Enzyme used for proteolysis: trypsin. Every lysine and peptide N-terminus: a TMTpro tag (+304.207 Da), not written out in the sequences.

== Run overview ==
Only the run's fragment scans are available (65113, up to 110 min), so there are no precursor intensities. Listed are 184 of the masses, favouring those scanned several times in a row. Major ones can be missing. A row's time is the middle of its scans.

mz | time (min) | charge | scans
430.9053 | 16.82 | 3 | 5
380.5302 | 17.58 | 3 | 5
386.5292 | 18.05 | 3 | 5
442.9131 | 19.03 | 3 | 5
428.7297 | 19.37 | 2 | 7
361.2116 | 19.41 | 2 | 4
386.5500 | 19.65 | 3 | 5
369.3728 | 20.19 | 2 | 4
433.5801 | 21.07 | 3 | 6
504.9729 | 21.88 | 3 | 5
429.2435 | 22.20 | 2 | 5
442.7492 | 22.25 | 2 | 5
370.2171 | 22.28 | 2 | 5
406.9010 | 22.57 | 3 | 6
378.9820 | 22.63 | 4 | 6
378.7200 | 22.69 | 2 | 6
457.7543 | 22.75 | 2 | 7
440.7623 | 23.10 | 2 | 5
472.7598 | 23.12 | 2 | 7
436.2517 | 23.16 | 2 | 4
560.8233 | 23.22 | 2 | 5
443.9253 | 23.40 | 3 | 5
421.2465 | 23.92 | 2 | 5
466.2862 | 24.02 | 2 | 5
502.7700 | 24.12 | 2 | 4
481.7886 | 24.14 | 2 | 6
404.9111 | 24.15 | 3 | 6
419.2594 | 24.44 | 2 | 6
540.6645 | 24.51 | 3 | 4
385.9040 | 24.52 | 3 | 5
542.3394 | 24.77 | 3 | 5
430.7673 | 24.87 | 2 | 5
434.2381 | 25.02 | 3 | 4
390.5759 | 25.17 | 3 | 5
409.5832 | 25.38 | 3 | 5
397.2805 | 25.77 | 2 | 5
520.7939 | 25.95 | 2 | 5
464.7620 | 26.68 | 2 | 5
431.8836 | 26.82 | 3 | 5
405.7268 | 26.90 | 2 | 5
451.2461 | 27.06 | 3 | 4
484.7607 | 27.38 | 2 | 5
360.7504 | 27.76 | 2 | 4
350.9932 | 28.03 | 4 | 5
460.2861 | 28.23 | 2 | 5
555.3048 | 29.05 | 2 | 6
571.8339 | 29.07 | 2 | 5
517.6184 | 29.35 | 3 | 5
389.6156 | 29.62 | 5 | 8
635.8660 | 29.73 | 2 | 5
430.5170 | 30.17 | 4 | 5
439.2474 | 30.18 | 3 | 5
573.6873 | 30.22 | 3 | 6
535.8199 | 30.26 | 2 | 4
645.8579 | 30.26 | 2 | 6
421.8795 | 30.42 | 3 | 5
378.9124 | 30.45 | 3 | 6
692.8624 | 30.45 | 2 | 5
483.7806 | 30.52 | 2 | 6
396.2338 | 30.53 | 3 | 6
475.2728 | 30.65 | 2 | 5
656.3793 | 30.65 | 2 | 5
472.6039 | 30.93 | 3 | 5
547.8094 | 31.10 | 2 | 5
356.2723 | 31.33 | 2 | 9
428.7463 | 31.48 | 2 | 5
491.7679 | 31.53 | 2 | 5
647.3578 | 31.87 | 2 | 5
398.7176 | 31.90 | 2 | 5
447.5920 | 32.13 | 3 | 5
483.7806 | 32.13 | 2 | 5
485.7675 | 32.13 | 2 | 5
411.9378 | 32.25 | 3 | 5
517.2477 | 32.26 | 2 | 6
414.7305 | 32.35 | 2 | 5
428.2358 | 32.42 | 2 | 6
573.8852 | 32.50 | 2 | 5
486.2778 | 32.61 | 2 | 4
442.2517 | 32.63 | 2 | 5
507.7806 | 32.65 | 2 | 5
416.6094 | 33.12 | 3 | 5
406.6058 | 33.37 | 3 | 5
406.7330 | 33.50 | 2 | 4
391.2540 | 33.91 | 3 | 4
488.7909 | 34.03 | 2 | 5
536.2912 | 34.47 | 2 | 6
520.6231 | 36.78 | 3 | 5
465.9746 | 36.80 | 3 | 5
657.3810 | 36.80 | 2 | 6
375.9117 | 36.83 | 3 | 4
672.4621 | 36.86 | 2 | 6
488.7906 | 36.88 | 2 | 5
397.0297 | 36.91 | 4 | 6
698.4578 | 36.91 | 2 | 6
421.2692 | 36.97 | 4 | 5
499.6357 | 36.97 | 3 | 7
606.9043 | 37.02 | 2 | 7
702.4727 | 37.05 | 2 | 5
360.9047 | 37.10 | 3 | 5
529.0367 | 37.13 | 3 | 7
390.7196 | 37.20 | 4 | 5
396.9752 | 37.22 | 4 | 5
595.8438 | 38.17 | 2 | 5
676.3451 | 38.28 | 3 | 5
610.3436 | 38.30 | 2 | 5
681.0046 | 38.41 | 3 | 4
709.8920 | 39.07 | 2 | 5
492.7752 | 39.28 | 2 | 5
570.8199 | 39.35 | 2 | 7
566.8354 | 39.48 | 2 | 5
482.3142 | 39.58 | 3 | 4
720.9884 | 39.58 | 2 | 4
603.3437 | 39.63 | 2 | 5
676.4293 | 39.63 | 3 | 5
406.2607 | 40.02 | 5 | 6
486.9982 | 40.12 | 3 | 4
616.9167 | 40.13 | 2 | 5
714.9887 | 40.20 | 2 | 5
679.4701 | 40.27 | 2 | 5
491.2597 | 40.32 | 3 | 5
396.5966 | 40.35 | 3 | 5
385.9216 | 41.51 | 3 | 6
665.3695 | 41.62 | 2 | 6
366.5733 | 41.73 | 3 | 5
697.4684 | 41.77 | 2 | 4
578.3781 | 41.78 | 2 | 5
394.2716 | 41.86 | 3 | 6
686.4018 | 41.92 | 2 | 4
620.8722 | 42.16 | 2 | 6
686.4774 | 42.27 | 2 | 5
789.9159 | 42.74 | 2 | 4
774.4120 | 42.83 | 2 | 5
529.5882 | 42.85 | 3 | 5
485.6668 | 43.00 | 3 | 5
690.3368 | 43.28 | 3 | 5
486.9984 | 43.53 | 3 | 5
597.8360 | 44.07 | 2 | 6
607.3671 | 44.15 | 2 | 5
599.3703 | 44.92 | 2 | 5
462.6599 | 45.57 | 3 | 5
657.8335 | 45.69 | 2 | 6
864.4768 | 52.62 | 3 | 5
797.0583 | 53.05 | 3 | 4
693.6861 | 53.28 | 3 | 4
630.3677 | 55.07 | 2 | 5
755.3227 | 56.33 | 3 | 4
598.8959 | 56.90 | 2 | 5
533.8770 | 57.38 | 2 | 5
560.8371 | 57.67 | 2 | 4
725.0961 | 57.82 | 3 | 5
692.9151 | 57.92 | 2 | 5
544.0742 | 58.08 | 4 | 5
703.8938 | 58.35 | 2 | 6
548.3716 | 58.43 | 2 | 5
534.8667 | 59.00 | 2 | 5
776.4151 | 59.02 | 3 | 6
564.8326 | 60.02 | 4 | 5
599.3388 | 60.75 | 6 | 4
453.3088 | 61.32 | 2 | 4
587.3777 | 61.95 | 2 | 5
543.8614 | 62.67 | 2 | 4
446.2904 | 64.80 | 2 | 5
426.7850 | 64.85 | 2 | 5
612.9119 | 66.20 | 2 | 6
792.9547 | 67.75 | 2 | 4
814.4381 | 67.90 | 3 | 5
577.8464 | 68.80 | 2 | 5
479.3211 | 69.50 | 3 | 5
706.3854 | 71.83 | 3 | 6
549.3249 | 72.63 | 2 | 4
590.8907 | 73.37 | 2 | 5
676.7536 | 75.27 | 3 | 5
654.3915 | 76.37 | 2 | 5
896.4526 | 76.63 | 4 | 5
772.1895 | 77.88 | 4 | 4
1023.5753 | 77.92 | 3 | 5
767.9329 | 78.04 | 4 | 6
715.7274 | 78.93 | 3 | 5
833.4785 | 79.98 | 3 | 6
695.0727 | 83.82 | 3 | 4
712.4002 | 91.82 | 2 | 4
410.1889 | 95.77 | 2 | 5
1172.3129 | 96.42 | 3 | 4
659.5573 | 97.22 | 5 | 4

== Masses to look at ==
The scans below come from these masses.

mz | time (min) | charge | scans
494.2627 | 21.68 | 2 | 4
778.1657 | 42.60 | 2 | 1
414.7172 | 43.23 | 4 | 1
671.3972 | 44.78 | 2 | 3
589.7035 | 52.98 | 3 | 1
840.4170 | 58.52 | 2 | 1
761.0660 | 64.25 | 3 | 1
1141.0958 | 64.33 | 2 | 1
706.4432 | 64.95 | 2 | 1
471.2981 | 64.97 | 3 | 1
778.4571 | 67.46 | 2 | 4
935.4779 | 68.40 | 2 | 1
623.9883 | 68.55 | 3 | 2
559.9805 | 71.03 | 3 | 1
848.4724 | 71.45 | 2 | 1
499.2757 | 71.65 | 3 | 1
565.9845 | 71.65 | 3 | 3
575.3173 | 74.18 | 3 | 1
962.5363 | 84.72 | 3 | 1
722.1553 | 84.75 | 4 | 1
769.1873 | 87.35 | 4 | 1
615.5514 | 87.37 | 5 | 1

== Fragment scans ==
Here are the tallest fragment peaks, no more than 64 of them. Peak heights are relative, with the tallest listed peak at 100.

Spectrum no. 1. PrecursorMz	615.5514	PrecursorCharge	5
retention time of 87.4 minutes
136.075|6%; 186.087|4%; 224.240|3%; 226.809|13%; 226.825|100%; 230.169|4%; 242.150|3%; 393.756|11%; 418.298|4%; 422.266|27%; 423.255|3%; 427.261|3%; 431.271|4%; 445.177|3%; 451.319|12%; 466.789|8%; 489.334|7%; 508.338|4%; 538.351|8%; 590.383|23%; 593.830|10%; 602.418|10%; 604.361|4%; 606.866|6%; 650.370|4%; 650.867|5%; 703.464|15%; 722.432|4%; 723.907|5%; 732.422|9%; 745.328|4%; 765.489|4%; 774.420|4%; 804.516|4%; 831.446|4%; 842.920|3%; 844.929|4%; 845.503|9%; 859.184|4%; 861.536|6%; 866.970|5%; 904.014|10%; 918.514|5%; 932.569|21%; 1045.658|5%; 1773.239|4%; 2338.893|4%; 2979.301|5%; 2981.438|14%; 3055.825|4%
Top candidate: IADQLIVGGGIANTFIAAQGHDVGK
Estimated confidence: 99%
Ion assignments: 242.150 (int GIA), 418.298 (b(1)), 451.319 (y(1)), 489.334 (b(2)), 508.338 (y(2)), 590.383 (y(3)-NH3), 593.830 (y(9)++), 604.361 (b(3)), 650.370 (y(10)++), 650.867 (y(10)++ isotope), 722.432 (y(4)), 723.907 (y(11)++), 732.422 (b(4)), 774.420 (y(12)++), 831.446 (y(13)++), 845.503 (b(5)), 866.970 (y(14)++)

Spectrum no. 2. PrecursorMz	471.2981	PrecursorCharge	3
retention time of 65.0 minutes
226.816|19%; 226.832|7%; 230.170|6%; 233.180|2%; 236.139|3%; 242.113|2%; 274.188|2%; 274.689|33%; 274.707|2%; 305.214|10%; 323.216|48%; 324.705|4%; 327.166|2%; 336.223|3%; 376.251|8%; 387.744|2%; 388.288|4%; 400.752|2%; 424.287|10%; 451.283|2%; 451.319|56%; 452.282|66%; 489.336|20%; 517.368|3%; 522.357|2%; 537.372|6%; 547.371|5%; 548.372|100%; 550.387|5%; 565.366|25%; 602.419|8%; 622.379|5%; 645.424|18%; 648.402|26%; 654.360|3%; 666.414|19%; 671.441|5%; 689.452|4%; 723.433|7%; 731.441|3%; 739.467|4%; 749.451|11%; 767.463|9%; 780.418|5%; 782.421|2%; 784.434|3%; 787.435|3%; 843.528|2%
Top candidate: FITTPPK
Estimated confidence: 95%
Ion assignments: 274.689 (y(2)++), 305.214 (cleaved tag), 323.216 (y(3)++), 424.287 (a(1)), 451.319 (y(1)), 452.282 (b(1)), 537.372 (a(2)), 548.372 (y(2)), 565.366 (b(2)), 645.424 (y(3)), 648.402 (b(3)-H2O), 666.414 (b(3)), 739.467 (a(4)), 749.451 (b(4)-H2O), 767.463 (b(4))

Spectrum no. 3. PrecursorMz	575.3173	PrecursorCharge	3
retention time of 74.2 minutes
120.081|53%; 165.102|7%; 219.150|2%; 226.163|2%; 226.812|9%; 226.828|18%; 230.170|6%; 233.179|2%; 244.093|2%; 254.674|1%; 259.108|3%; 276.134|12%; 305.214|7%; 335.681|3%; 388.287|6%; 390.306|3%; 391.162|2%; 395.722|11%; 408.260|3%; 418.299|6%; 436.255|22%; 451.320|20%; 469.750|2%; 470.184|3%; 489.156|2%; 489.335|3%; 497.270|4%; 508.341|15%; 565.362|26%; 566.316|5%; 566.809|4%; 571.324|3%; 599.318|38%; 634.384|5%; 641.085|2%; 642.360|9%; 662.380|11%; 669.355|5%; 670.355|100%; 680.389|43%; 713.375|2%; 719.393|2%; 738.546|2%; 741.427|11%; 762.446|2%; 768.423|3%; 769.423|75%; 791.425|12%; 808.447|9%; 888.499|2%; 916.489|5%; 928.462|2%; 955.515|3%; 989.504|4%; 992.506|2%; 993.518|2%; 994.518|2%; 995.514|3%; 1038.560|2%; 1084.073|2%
Top candidate: MYAVFQS(fo)GGK
Estimated confidence: 90%
Ion assignments: 120.081 (immonium F), 226.163 (y(1)++), 244.093 (int QS(fo)), 254.674 (y(2)++), 276.134 (int FQ), 305.214 (cleaved tag), 391.162 (int FQS(fo)), 395.722 (y(5)-H2O++), 408.260 (a(1)), 436.255 (b(1)), 451.320 (y(1)), 469.750 (y(6)-NH3++), 508.341 (y(2)), 565.362 (y(3)), 571.324 (a(2)), 599.318 (b(2)), 642.360 (a(3)), 662.380 (y(4)-H2O), 670.355 (b(3)), 680.389 (y(4)), 741.427 (a(4)), 769.423 (b(4)), 791.425 (y(5)-NH3), 808.447 (y(5)), 888.499 (a(5)), 916.489 (b(5)), 955.515 (y(6))

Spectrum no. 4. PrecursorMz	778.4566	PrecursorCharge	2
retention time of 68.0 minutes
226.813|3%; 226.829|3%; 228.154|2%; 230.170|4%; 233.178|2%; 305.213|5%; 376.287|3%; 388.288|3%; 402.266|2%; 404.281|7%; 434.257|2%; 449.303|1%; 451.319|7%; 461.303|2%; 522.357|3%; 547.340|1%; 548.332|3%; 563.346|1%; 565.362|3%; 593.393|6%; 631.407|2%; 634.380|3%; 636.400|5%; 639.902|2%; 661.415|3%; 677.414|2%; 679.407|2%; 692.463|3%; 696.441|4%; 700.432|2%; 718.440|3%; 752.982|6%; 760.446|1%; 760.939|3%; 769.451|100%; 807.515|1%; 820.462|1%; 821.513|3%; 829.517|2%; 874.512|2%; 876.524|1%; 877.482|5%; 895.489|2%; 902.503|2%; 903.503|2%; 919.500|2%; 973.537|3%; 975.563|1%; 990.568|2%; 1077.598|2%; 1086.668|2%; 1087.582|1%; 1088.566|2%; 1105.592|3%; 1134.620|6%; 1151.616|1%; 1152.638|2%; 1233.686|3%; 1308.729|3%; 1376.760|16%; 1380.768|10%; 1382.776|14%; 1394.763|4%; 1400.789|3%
Top candidate: unassigned

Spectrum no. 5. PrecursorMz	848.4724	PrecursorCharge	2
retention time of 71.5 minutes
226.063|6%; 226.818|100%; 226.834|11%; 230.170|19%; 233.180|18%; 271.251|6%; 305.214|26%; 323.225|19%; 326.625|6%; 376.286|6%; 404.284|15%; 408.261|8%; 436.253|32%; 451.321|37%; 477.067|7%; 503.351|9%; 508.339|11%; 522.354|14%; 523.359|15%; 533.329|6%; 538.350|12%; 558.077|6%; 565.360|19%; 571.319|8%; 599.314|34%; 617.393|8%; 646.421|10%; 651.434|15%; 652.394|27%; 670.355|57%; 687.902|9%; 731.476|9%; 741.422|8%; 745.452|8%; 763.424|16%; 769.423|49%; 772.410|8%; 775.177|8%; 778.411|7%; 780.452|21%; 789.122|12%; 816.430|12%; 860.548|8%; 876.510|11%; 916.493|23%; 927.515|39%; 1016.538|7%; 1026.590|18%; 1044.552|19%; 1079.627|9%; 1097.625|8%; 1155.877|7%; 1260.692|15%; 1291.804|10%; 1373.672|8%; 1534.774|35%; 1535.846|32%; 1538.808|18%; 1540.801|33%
Against scan 3, this peptide measures about 28.00 Da lighter. The peaks in common include scan 3's b(1), b(2), b(3), b(4), b(5), y(1), y(2) and y(3). Moved by the same mass: scan 3's y(4) to 652.394, y(5) to 780.452, y(6) to 927.515.
Top candidate: MYAVFQSGGK
Estimated confidence: 99%
Ion assignments: 305.214 (cleaved tag), 408.261 (a(1)), 436.253 (b(1)), 451.321 (y(1)), 508.339 (y(2)), 565.360 (y(3)), 571.319 (a(2)), 599.314 (b(2)), 652.394 (y(4)), 670.355 (b(3)), 763.424 (y(5)-NH3), 769.423 (b(4)), 780.452 (y(5)), 916.493 (b(5)), 927.515 (y(6)), 1026.590 (y(7)), 1044.552 (b(6)), 1079.627 (y(8)-H2O), 1097.625 (y(8)), 1260.692 (y(9))

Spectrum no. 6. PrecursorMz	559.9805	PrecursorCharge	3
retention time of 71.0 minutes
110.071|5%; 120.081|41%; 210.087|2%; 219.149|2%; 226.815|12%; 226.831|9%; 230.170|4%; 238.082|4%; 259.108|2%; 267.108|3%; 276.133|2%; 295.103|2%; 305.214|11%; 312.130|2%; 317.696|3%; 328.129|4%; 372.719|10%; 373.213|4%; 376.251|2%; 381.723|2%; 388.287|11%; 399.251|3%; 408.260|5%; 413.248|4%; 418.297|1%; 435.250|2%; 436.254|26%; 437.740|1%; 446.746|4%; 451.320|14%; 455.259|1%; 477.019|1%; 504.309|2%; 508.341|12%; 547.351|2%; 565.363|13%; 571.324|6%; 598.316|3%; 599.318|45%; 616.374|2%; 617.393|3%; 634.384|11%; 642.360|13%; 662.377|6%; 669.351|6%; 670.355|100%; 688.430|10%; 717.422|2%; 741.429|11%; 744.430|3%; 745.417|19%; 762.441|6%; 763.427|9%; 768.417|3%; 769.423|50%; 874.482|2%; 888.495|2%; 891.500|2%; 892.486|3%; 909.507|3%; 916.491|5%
Against scan 5, the neutral mass is about 18.01 Da lighter. Shared peaks include scan 5's b(1), b(2), b(3), b(4), b(5), y(1), y(2) and y(3). Moved by the same mass: that scan's y(4) to 634.384, y(5) to 762.441, y(6) to 909.507.
Top candidate: MYAVFQS(-h2o)GGK
Estimated confidence: 90%
Ion assignments: 120.081 (immonium F), 276.133 (int FQ), 305.214 (cleaved tag), 312.130 (int QS(-h2o)GG), 317.696 (y(4)++), 372.719 (y(5)-H2O++), 373.213 (y(5)-NH3++), 381.723 (y(5)++), 408.260 (a(1)), 436.254 (b(1)), 446.746 (y(6)-NH3++), 451.320 (y(1)), 455.259 (y(6)++), 508.341 (y(2)), 547.351 (y(3)-H2O), 565.363 (y(3)), 571.324 (a(2)), 599.318 (b(2)), 616.374 (y(4)-H2O), 634.384 (y(4)), 642.360 (a(3)), 670.355 (b(3)), 741.429 (a(4)), 744.430 (y(5)-H2O), 745.417 (y(5)-NH3), 762.441 (y(5)), 769.423 (b(4)), 888.495 (a(5)), 891.500 (y(6)-H2O), 892.486 (y(6)-NH3), 909.507 (y(6)), 916.491 (b(5))

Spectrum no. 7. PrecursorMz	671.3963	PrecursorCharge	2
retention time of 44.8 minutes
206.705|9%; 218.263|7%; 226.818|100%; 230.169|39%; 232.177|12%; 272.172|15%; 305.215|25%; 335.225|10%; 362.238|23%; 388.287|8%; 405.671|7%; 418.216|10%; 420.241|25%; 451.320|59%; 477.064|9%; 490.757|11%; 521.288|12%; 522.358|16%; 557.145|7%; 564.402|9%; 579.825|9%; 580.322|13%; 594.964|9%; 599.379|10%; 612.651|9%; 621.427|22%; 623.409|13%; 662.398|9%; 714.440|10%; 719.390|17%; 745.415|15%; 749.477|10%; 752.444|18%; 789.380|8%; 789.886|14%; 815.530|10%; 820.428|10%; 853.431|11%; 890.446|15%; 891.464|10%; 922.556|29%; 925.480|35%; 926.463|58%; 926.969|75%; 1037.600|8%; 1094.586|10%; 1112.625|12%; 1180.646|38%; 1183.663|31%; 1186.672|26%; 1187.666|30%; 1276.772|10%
Top candidate: N(deam)GIETAK
Estimated confidence: 98%
Ion assignments: 305.215 (cleaved tag), 420.241 (b(1)), 451.320 (y(1)), 522.358 (y(2)), 623.409 (y(3)), 662.398 (prec-H2O++), 719.390 (b(4)), 752.444 (y(4)), 820.428 (b(5)), 891.464 (b(6)), 922.556 (y(6))

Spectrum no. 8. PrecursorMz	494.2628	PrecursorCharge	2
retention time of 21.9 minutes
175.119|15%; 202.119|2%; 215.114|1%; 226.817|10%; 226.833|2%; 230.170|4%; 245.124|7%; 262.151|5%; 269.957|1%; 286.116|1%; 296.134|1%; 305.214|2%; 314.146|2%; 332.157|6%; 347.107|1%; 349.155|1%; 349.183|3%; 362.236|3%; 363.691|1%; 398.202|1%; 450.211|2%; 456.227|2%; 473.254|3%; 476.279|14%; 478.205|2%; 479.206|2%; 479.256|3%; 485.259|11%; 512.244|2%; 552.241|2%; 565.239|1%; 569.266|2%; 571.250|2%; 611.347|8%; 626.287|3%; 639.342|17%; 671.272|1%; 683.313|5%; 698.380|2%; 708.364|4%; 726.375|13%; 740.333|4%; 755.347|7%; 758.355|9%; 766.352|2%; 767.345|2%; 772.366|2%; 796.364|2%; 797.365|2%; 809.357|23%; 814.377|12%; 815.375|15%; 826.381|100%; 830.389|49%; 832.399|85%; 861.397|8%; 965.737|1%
Top candidate: GGGYSSR
Estimated confidence: 99%
Ion assignments: 175.119 (y(1)), 245.124 (y(2)-NH3), 262.151 (y(2)), 305.214 (cleaved tag), 332.157 (y(3)-NH3), 349.183 (y(3)), 362.236 (b(1)), 476.279 (b(3)), 485.259 (prec-H2O++), 512.244 (y(4)), 552.241 (y(5)-NH3), 569.266 (y(5)), 611.347 (a(4)), 626.287 (y(6)), 639.342 (b(4)), 698.380 (a(5)), 708.364 (b(5)-H2O), 726.375 (b(5))

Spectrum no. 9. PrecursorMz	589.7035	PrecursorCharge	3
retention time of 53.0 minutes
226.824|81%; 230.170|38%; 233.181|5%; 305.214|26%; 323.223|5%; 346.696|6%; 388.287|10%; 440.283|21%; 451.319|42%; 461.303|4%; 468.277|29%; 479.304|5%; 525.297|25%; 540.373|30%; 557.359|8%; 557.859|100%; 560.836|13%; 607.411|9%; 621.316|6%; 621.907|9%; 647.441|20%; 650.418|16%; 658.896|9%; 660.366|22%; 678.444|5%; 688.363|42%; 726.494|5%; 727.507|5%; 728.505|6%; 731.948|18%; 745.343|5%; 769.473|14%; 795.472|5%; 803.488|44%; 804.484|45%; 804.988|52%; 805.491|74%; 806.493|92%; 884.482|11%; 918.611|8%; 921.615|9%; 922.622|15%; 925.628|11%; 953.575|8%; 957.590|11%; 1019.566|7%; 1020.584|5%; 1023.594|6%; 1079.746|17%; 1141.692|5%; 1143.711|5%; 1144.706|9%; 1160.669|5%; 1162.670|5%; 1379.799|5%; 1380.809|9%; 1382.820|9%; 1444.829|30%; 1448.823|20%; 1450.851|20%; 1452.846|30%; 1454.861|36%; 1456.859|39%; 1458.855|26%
Top candidate: YGYPVKK
Estimated confidence: 98%
Ion assignments: 305.214 (cleaved tag), 440.283 (a(1)), 451.319 (y(1)), 468.277 (b(1)), 525.297 (b(2)), 540.373 (y(4)++), 621.907 (y(5)++), 650.418 (y(6)++), 658.896 (b(6)++), 660.366 (a(3)), 688.363 (b(3)), 884.482 (b(5)), 1079.746 (y(4))

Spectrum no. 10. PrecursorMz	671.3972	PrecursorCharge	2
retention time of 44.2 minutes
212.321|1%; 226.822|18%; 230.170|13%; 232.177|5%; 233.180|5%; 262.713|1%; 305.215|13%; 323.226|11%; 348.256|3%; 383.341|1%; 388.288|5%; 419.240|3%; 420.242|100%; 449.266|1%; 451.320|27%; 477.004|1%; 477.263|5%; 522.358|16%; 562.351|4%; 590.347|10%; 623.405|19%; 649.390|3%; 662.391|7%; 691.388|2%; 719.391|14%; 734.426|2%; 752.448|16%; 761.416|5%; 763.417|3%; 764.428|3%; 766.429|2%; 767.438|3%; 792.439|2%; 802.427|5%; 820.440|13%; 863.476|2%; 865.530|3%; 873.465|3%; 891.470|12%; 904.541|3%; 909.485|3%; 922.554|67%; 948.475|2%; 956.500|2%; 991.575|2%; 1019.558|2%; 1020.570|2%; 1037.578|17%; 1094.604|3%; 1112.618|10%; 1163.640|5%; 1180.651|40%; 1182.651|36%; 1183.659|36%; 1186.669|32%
Same precursor as scan 7. The peaks in common include scan 7's b(4), b(5), b(6), y(1), y(2), y(3), y(4) and y(6).
Top candidate: N(deam)GIETAK
Estimated confidence: 99%
Ion assignments: 305.215 (cleaved tag), 420.242 (b(1)), 449.266 (a(2)), 451.320 (y(1)), 477.263 (b(2)), 522.358 (y(2)), 562.351 (a(3)), 590.347 (b(3)), 623.405 (y(3)), 662.391 (prec-H2O++), 719.391 (b(4)), 752.448 (y(4)), 792.439 (a(5)), 802.427 (b(5)-H2O), 820.440 (b(5)), 863.476 (a(6)), 865.530 (y(5)), 873.465 (b(6)-H2O), 891.470 (b(6)), 904.541 (y(6)-H2O), 922.554 (y(6))

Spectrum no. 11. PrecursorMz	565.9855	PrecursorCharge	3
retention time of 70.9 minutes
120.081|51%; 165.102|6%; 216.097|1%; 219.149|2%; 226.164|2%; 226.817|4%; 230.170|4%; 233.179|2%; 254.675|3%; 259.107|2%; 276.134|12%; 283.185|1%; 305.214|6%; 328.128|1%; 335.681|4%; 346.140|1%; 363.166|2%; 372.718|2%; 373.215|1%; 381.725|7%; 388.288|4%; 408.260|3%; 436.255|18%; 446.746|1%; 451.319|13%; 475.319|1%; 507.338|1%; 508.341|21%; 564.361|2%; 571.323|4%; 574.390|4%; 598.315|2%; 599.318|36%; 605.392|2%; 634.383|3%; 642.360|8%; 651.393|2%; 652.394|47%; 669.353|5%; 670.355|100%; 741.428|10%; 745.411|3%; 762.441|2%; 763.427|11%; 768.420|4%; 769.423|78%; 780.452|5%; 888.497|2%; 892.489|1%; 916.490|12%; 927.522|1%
Same neutral mass as scan 5, at another charge. Recurring here: scan 5's b(3), b(4), b(5), y(1), y(2), y(4), y(5) and y(6).
Top candidate: MYAVFQSGGK
Estimated confidence: 99%
Ion assignments: 120.081 (immonium F), 216.097 (int QS), 226.164 (y(1)++), 254.675 (y(2)++), 276.134 (int FQ), 283.185 (y(3)++), 305.214 (cleaved tag), 363.166 (int FQS), 381.725 (y(5)-H2O++), 408.260 (a(1)), 436.255 (b(1)), 451.319 (y(1)), 508.341 (y(2)), 571.323 (a(2)), 599.318 (b(2)), 634.383 (y(4)-H2O), 642.360 (a(3)), 652.394 (y(4)), 670.355 (b(3)), 741.428 (a(4)), 762.441 (y(5)-H2O), 763.427 (y(5)-NH3), 769.423 (b(4)), 780.452 (y(5)), 888.497 (a(5)), 916.490 (b(5)), 927.522 (y(6))

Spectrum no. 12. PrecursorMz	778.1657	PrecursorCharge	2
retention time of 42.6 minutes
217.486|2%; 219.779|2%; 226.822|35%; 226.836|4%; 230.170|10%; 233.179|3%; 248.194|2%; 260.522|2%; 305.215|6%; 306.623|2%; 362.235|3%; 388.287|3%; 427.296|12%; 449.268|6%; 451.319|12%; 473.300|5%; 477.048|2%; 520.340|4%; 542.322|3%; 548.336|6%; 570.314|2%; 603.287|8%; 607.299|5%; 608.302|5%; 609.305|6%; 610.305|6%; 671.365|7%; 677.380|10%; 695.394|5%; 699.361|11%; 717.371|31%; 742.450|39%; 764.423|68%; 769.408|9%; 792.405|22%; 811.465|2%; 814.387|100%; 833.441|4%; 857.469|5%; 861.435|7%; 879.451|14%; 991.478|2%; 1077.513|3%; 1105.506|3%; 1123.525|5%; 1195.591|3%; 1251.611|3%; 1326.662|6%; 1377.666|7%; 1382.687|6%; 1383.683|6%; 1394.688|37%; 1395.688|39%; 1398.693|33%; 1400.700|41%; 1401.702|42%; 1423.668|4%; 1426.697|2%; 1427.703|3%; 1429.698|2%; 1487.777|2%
Top candidate: no confident match

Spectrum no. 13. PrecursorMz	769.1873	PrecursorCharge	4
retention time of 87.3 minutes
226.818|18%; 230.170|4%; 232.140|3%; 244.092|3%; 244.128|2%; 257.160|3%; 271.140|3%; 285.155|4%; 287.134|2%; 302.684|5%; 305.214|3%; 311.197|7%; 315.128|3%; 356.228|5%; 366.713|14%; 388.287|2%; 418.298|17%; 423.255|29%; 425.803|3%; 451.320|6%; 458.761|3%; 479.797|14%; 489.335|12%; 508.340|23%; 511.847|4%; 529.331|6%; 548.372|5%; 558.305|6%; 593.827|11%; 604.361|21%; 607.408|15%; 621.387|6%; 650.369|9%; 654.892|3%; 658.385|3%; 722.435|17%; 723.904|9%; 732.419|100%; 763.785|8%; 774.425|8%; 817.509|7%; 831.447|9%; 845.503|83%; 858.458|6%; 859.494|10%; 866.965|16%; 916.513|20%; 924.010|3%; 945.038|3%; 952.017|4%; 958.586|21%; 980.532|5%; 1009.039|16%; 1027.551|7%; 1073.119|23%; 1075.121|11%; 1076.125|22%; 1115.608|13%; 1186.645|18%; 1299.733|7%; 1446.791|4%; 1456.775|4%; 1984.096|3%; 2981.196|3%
Same neutral mass as scan 1, at another charge and at about the same time. The peaks in common include scan 1's y(2), y(4), y(9)++, y(10)++, y(11)++, y(12)++, y(13)++ and y(14)++.
Top candidate: IADQLIVGGGIANTFIAAQGHDVGK
Estimated confidence: 99%
Ion assignments: 244.092 (int DQ), 271.140 (int AAQ), 285.155 (int GGGI), 287.134 (int ANT), 305.214 (cleaved tag), 315.128 (int ADQ), 418.298 (b(1)), 451.320 (y(1)), 458.761 (y(6)++), 489.335 (b(2)), 508.340 (y(2)), 558.305 (y(8)++), 593.827 (y(9)++), 604.361 (b(3)), 607.408 (y(3)), 650.369 (y(10)++), 722.435 (y(4)), 723.904 (y(11)++), 732.419 (b(4)), 774.425 (y(12)++), 817.509 (a(5)), 831.447 (y(13)++), 845.503 (b(5)), 858.458 (y(14)-NH3++), 859.494 (y(5)), 866.965 (y(14)++), 916.513 (y(6)), 952.017 (y(16)++), 958.586 (b(6)), 980.532 (y(17)++), 1009.039 (y(18)++), 1027.551 (y(7)-NH3), 1115.608 (y(8)), 1186.645 (y(9)), 1299.733 (y(10)), 1446.791 (y(11))

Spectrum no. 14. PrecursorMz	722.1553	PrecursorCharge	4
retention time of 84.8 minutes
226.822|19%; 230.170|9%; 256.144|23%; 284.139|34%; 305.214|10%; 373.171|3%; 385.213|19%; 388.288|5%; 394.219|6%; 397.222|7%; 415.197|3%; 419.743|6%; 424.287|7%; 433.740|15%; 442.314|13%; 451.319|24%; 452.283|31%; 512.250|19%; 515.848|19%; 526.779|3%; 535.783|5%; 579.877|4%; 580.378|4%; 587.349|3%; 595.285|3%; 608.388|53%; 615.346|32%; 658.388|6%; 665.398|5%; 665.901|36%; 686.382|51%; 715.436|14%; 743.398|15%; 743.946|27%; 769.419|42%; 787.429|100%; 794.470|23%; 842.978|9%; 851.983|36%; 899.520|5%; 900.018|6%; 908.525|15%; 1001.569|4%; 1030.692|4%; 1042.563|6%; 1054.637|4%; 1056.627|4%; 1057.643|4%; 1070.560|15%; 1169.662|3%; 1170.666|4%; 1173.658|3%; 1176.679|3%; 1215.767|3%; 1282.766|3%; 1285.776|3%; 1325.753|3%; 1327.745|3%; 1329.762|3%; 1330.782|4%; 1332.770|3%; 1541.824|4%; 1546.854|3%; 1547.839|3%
Top candidate: FYATPWLDTGVDGQFKK
Estimated confidence: 99%
Ion assignments: 256.144 (int PW-CO), 284.139 (int PW), 305.214 (cleaved tag), 373.171 (int DTGV), 397.222 (int PWL), 415.197 (int WLD), 424.287 (a(1)), 442.314 (y(2)++), 451.319 (y(1)), 452.283 (b(1)), 512.250 (int PWLD), 515.848 (y(3)++), 579.877 (y(4)++), 580.378 (int FK), 587.349 (a(2)), 608.388 (y(5)++), 615.346 (b(2)), 658.388 (a(3)), 665.901 (y(6)++), 686.382 (b(3)), 715.436 (y(7)++), 743.946 (y(8)++), 769.419 (b(4)-H2O), 787.429 (b(4)), 794.470 (y(9)++), 842.978 (y(10)-H2O++), 851.983 (y(10)++), 899.520 (y(11)-H2O++), 900.018 (y(11)-NH3++), 908.525 (y(11)++), 1001.569 (y(12)++), 1030.692 (y(3)), 1042.563 (a(6)), 1070.560 (b(6)), 1215.767 (y(5))

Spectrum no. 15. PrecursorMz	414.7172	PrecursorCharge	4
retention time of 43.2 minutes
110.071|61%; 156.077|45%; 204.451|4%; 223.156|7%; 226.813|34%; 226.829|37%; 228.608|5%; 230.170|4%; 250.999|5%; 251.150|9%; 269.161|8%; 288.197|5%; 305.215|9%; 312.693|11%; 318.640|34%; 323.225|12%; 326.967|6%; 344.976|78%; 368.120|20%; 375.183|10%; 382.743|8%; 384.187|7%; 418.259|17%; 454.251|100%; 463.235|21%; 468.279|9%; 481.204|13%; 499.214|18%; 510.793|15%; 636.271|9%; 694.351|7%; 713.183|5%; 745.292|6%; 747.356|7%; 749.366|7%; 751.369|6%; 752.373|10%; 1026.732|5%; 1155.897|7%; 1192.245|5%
Top candidate: YRPADIHDDLH
Estimated confidence: 99%
Ion assignments: 110.071 (immonium H), 156.077 (y(1)), 251.150 (y(2)-H2O), 269.161 (y(2)), 305.215 (cleaved tag), 312.693 (b(2)++), 318.640 (y(5)++), 368.120 (int HDD), 375.183 (y(6)++), 384.187 (y(3)), 454.251 (b(5)++), 463.235 (b(9)+++), 468.279 (b(1)), 481.204 (y(4)-H2O), 499.214 (y(4)), 510.793 (b(6)++), 636.271 (y(5)), 694.351 (b(9)++)

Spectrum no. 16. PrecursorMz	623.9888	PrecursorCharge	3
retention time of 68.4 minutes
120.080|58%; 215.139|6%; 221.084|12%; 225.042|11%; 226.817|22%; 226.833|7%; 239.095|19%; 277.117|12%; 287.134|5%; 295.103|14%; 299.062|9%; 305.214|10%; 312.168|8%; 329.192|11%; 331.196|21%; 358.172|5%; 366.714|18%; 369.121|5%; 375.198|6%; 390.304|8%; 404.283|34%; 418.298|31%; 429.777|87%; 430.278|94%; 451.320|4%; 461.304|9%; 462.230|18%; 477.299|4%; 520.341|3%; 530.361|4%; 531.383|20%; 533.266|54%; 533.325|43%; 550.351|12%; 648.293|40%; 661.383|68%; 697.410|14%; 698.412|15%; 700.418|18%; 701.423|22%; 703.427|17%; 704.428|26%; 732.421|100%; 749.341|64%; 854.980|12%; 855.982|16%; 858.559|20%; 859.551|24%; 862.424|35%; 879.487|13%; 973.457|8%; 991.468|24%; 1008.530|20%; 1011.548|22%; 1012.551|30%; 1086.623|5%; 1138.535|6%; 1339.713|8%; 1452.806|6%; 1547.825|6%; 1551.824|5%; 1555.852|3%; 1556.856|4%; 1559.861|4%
Top candidate: VEQAFELTDASAER
Estimated confidence: 99%
Ion assignments: 120.080 (immonium F), 215.139 (int LT), 277.117 (int FE), 287.134 (y(2)-NH3), 305.214 (cleaved tag), 358.172 (y(3)-NH3), 375.198 (y(3)), 404.283 (b(1)), 462.230 (y(4)), 533.266 (y(5)), 533.325 (b(2)), 648.293 (y(6)), 661.383 (b(3)), 704.428 (a(4)), 732.421 (b(4)), 749.341 (y(7)), 862.424 (y(8)), 879.487 (b(5)), 973.457 (y(9)-H2O), 991.468 (y(9)), 1008.530 (b(6)), 1138.535 (y(10))

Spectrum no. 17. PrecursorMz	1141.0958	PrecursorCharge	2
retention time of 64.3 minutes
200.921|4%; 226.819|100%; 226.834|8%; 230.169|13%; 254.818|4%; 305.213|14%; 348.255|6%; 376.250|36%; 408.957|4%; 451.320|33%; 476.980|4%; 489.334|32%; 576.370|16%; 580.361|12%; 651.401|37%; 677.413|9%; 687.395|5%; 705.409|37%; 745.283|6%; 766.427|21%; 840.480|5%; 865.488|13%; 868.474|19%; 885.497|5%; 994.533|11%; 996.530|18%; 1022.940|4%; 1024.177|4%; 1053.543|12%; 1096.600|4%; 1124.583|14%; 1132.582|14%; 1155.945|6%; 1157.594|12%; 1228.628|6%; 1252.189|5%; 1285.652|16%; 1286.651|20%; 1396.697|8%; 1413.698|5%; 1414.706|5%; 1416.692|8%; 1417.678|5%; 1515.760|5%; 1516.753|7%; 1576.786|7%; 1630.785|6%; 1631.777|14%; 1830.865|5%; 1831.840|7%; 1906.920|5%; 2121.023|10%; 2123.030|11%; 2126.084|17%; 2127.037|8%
Top candidate: ALSEYQGAYEVDAEK
Estimated confidence: 50%
Lower-ranked matches: AISEYQGAYEVDAEK, 50%
The I/L forms fit the peaks equally well.
Ion assignments for the first candidate: 305.213 (cleaved tag), 348.255 (a(1)), 376.250 (b(1)), 451.320 (y(1)), 489.334 (b(2)), 576.370 (b(3)), 580.361 (y(2)), 651.401 (y(3)), 677.413 (a(4)), 687.395 (b(4)-H2O), 705.409 (b(4)), 766.427 (y(4)), 840.480 (a(5)), 865.488 (y(5)), 868.474 (b(5)), 994.533 (y(6)), 996.530 (b(6)), 1053.543 (b(7)), 1124.583 (b(8)), 1132.582 (prec-NH3++), 1157.594 (y(7)), 1228.628 (y(8)), 1285.652 (y(9)), 1286.651 (y(9) isotope), 1396.697 (y(10)-NH3), 1413.698 (y(10)), 1414.706 (y(10) isotope), 1416.692 (b(10)), 1515.760 (b(11)), 1516.753 (b(11) isotope), 1576.786 (y(11)), 1630.785 (b(12)), 1830.865 (b(14))

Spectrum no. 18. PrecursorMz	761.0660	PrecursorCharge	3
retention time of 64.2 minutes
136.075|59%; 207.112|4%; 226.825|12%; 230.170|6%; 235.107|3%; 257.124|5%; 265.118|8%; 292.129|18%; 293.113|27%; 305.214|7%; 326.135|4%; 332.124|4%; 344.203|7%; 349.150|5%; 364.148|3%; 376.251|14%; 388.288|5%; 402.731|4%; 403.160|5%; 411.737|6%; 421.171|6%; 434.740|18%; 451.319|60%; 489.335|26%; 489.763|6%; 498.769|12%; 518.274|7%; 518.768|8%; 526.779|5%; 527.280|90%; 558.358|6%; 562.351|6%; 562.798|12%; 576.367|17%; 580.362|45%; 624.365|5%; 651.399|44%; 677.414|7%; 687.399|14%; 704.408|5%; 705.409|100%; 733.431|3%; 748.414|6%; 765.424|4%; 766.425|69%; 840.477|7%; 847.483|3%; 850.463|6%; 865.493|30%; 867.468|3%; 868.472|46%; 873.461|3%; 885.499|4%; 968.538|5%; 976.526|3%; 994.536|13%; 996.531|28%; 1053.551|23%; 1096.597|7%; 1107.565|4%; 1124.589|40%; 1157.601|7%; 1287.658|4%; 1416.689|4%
Top candidate: ALSEYQGAYEVDAEK
Estimated confidence: 50%
Lower-ranked matches: AISEYQGAYEVDAEK, 50%
The I/L forms fit the peaks equally well.
Ion assignments for the first candidate: 136.075 (immonium Y), 207.112 (int AY-CO), 235.107 (int AY), 257.124 (int QGA), 265.118 (int EY-CO), 292.129 (int YQ), 293.113 (int EY), 305.214 (cleaved tag), 349.150 (int YQG), 364.148 (int AYE), 376.251 (b(1)), 403.160 (int EYQ-H2O), 421.171 (int EYQ), 451.319 (y(1)), 489.335 (b(2)), 558.358 (b(3)-H2O), 562.351 (y(2)-H2O), 576.367 (b(3)), 580.362 (y(2)), 651.399 (y(3)), 677.414 (a(4)), 687.399 (b(4)-H2O), 705.409 (b(4)), 748.414 (y(4)-H2O), 766.425 (y(4)), 840.477 (a(5)), 847.483 (y(5)-H2O), 850.463 (b(5)-H2O), 865.493 (y(5)), 868.472 (b(5)), 968.538 (a(6)), 976.526 (y(6)-H2O), 994.536 (y(6)), 996.531 (b(6)), 1053.551 (b(7)), 1096.597 (a(8)), 1107.565 (b(8)-NH3), 1124.589 (b(8)), 1157.601 (y(7)), 1287.658 (b(9)), 1416.689 (b(10))

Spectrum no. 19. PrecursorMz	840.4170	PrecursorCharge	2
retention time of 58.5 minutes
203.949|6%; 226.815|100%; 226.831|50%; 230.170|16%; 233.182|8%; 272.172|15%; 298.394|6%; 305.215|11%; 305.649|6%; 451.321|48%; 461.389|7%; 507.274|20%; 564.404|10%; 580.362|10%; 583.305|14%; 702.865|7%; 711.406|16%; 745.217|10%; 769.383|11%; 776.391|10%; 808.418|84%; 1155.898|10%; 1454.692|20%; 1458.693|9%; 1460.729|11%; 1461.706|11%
Top candidate: SDWM(ox)EMEK
Estimated confidence: 98%
Ion assignments: 305.215 (cleaved tag), 451.321 (y(1)), 507.274 (b(2)), 580.362 (y(2)), 711.406 (y(3)), 776.391 (b(4)-CH4SO), 808.418 (prec-CH4SO++)

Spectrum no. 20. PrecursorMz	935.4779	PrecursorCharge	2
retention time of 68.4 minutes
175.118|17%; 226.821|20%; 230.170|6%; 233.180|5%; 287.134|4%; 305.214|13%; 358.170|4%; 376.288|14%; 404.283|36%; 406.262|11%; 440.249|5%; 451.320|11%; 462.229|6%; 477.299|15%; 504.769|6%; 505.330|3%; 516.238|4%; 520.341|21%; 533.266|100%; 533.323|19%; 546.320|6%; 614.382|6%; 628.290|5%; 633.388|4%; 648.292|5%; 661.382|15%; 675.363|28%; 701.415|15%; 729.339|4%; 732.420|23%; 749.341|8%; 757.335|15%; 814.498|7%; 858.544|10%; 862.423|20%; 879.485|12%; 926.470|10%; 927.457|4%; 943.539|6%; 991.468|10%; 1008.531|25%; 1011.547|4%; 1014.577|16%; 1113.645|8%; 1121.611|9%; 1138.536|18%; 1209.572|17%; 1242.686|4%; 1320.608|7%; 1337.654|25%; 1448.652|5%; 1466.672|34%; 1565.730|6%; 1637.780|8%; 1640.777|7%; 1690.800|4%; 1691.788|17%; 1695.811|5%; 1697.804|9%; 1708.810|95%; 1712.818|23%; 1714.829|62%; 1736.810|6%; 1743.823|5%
Same neutral mass as scan 16, at another charge and at about the same time. Recurring here: scan 16's b(6), y(4), y(5), y(6), y(7), y(8), y(9) and y(10).
Top candidate: VEQAFELTDASAER
Estimated confidence: 99%
Ion assignments: 175.118 (y(1)), 287.134 (y(2)-NH3), 305.214 (cleaved tag), 358.170 (y(3)-NH3), 376.288 (a(1)), 404.283 (b(1)), 462.229 (y(4)), 505.330 (a(2)), 516.238 (y(5)-NH3), 533.266 (y(5)), 533.323 (b(2)), 633.388 (a(3)), 648.292 (y(6)), 661.382 (b(3)), 732.420 (b(4)), 749.341 (y(7)), 862.423 (y(8)), 879.485 (b(5)), 926.470 (prec-H2O++), 991.468 (y(9)), 1008.531 (b(6)), 1121.611 (b(7)), 1138.536 (y(10)), 1209.572 (y(11)), 1320.608 (y(12)-NH3), 1448.652 (y(13)-H2O), 1466.672 (y(13))

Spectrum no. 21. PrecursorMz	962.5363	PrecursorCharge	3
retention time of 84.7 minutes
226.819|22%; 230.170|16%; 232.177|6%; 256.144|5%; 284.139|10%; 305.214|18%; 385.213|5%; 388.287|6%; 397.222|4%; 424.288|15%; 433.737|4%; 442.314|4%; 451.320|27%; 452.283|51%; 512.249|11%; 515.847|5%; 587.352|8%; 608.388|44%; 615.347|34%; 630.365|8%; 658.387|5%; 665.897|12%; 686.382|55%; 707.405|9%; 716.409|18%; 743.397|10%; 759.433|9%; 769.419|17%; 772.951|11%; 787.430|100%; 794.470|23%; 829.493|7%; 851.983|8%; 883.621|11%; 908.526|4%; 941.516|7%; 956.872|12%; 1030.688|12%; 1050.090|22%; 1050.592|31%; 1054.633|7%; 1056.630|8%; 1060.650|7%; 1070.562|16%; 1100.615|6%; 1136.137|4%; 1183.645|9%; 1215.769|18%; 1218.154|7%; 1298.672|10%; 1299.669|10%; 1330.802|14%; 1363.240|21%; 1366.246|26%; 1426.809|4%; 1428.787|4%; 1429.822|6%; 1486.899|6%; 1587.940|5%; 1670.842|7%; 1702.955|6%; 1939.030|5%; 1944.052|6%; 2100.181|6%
The same neutral mass as scan 14, at another charge and at about the same time. Shared peaks include that scan's y(3), y(3)++, y(5), y(5)++, y(6)++, y(9)++, y(10)++ and y(11)++.
Top candidate: FYATPWLDTGVDGQFKK
Estimated confidence: 99%
Ion assignments: 256.144 (int PW-CO), 284.139 (int PW), 305.214 (cleaved tag), 397.222 (int PWL), 424.288 (a(1)), 442.314 (y(2)++), 451.320 (y(1)), 452.283 (b(1)), 512.249 (int PWLD), 515.847 (y(3)++), 587.352 (a(2)), 608.388 (y(5)++), 615.347 (b(2)), 658.387 (a(3)), 665.897 (y(6)++), 686.382 (b(3)), 759.433 (a(4)), 769.419 (b(4)-H2O), 787.430 (b(4)), 794.470 (y(9)++), 851.983 (y(10)++), 883.621 (y(2)), 908.526 (y(11)++), 1030.688 (y(3)), 1050.090 (y(13)++), 1050.592 (y(13)++ isotope), 1070.562 (b(6)), 1100.615 (y(14)++), 1136.137 (y(15)++), 1183.645 (b(7)), 1215.769 (y(5)), 1218.154 (b(16)++), 1298.672 (b(8)), 1299.669 (b(8) isotope), 1330.802 (y(6)), 1486.899 (y(8)), 1587.940 (y(9)), 1670.842 (b(12)), 1702.955 (y(10))

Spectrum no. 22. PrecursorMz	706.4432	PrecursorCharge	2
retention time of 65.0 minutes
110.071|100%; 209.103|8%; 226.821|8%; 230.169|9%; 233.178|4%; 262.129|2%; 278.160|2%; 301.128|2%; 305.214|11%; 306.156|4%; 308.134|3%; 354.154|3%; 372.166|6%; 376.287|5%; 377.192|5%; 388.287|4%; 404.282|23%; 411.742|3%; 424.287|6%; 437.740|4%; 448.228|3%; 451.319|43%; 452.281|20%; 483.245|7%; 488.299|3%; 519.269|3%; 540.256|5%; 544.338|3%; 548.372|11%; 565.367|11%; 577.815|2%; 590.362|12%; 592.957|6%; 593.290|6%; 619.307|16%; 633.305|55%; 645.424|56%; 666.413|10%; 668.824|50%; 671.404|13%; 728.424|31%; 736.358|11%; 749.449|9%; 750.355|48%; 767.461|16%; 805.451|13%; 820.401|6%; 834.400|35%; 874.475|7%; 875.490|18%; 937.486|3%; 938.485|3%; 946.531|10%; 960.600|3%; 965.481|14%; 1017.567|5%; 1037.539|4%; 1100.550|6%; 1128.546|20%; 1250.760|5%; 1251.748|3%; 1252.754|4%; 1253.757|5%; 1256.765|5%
The same neutral mass as scan 2, in a different charge state and at about the same time. Shared peaks include that scan's b(1), b(2), b(3), b(4), y(1), y(2) and y(3).
Top candidate: FITTPPK
Estimated confidence: 98%
Ion assignments: 305.214 (cleaved tag), 424.287 (a(1)), 451.319 (y(1)), 452.281 (b(1)), 548.372 (y(2)), 565.367 (b(2)), 645.424 (y(3)), 666.413 (b(3)), 749.449 (b(4)-H2O), 767.461 (b(4)), 960.600 (y(6))

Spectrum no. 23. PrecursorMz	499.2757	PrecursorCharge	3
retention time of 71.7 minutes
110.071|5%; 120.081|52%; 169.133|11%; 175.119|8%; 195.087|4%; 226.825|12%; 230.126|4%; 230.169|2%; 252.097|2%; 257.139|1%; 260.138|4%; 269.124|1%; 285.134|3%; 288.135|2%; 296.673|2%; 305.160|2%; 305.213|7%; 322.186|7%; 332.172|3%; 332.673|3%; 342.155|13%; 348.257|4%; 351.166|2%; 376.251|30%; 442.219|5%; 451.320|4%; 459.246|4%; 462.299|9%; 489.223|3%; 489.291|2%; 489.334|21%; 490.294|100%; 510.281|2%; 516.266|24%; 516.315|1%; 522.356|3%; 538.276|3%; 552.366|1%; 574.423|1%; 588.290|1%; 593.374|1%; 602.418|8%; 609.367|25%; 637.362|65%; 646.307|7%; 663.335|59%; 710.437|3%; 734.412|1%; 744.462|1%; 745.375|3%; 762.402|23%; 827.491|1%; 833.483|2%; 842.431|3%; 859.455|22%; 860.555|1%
Top candidate: ANFPVFGHFR
Estimated confidence: 99%
Ion assignments: 110.071 (immonium H), 120.081 (immonium F), 175.119 (y(1)), 195.087 (int GH), 230.126 (y(3)++), 257.139 (int HF-CO), 285.134 (int HF), 305.160 (y(2)-NH3), 305.213 (cleaved tag), 322.186 (y(2)), 332.172 (y(5)++), 342.155 (int FGH), 348.257 (a(1)), 376.251 (b(1)), 442.219 (y(3)-NH3), 459.246 (y(3)), 462.299 (a(2)), 489.223 (int FGHF), 490.294 (b(2)), 516.266 (y(4)), 538.276 (int PVFGH), 609.367 (a(3)), 637.362 (b(3)), 646.307 (y(5)-NH3), 663.335 (y(5)), 734.412 (b(4)), 745.375 (y(6)-NH3), 762.402 (y(6)), 833.483 (b(5)), 842.431 (y(7)-NH3), 859.455 (y(7))

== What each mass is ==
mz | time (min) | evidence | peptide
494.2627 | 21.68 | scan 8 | GGGYSSR
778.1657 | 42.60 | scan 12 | unknown
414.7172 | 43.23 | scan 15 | YRPADIHDDLH
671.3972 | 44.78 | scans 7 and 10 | N(deam)GIETAK
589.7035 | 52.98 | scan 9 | YGYPVKK
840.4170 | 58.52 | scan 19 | SDWM(ox)EMEK
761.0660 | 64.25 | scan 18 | ALSEYQGAYEVDAEK (I or L uncertain)
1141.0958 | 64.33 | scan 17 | ALSEYQGAYEVDAEK (I or L uncertain)
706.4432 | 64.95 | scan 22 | FITTPPK
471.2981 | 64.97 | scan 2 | FITTPPK
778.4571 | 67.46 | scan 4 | unknown
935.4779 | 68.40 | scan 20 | VEQAFELTDASAER
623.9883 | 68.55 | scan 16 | VEQAFELTDASAER
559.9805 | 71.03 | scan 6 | MYAVFQS(-h2o)GGK
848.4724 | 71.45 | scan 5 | MYAVFQSGGK
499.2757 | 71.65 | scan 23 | ANFPVFGHFR
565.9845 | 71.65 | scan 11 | MYAVFQSGGK
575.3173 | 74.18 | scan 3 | MYAVFQS(fo)GGK
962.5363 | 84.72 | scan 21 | FYATPWLDTGVDGQFKK
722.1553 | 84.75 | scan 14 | FYATPWLDTGVDGQFKK
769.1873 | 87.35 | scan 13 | IADQLIVGGGIANTFIAAQGHDVGK
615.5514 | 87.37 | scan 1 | IADQLIVGGGIANTFIAAQGHDVGK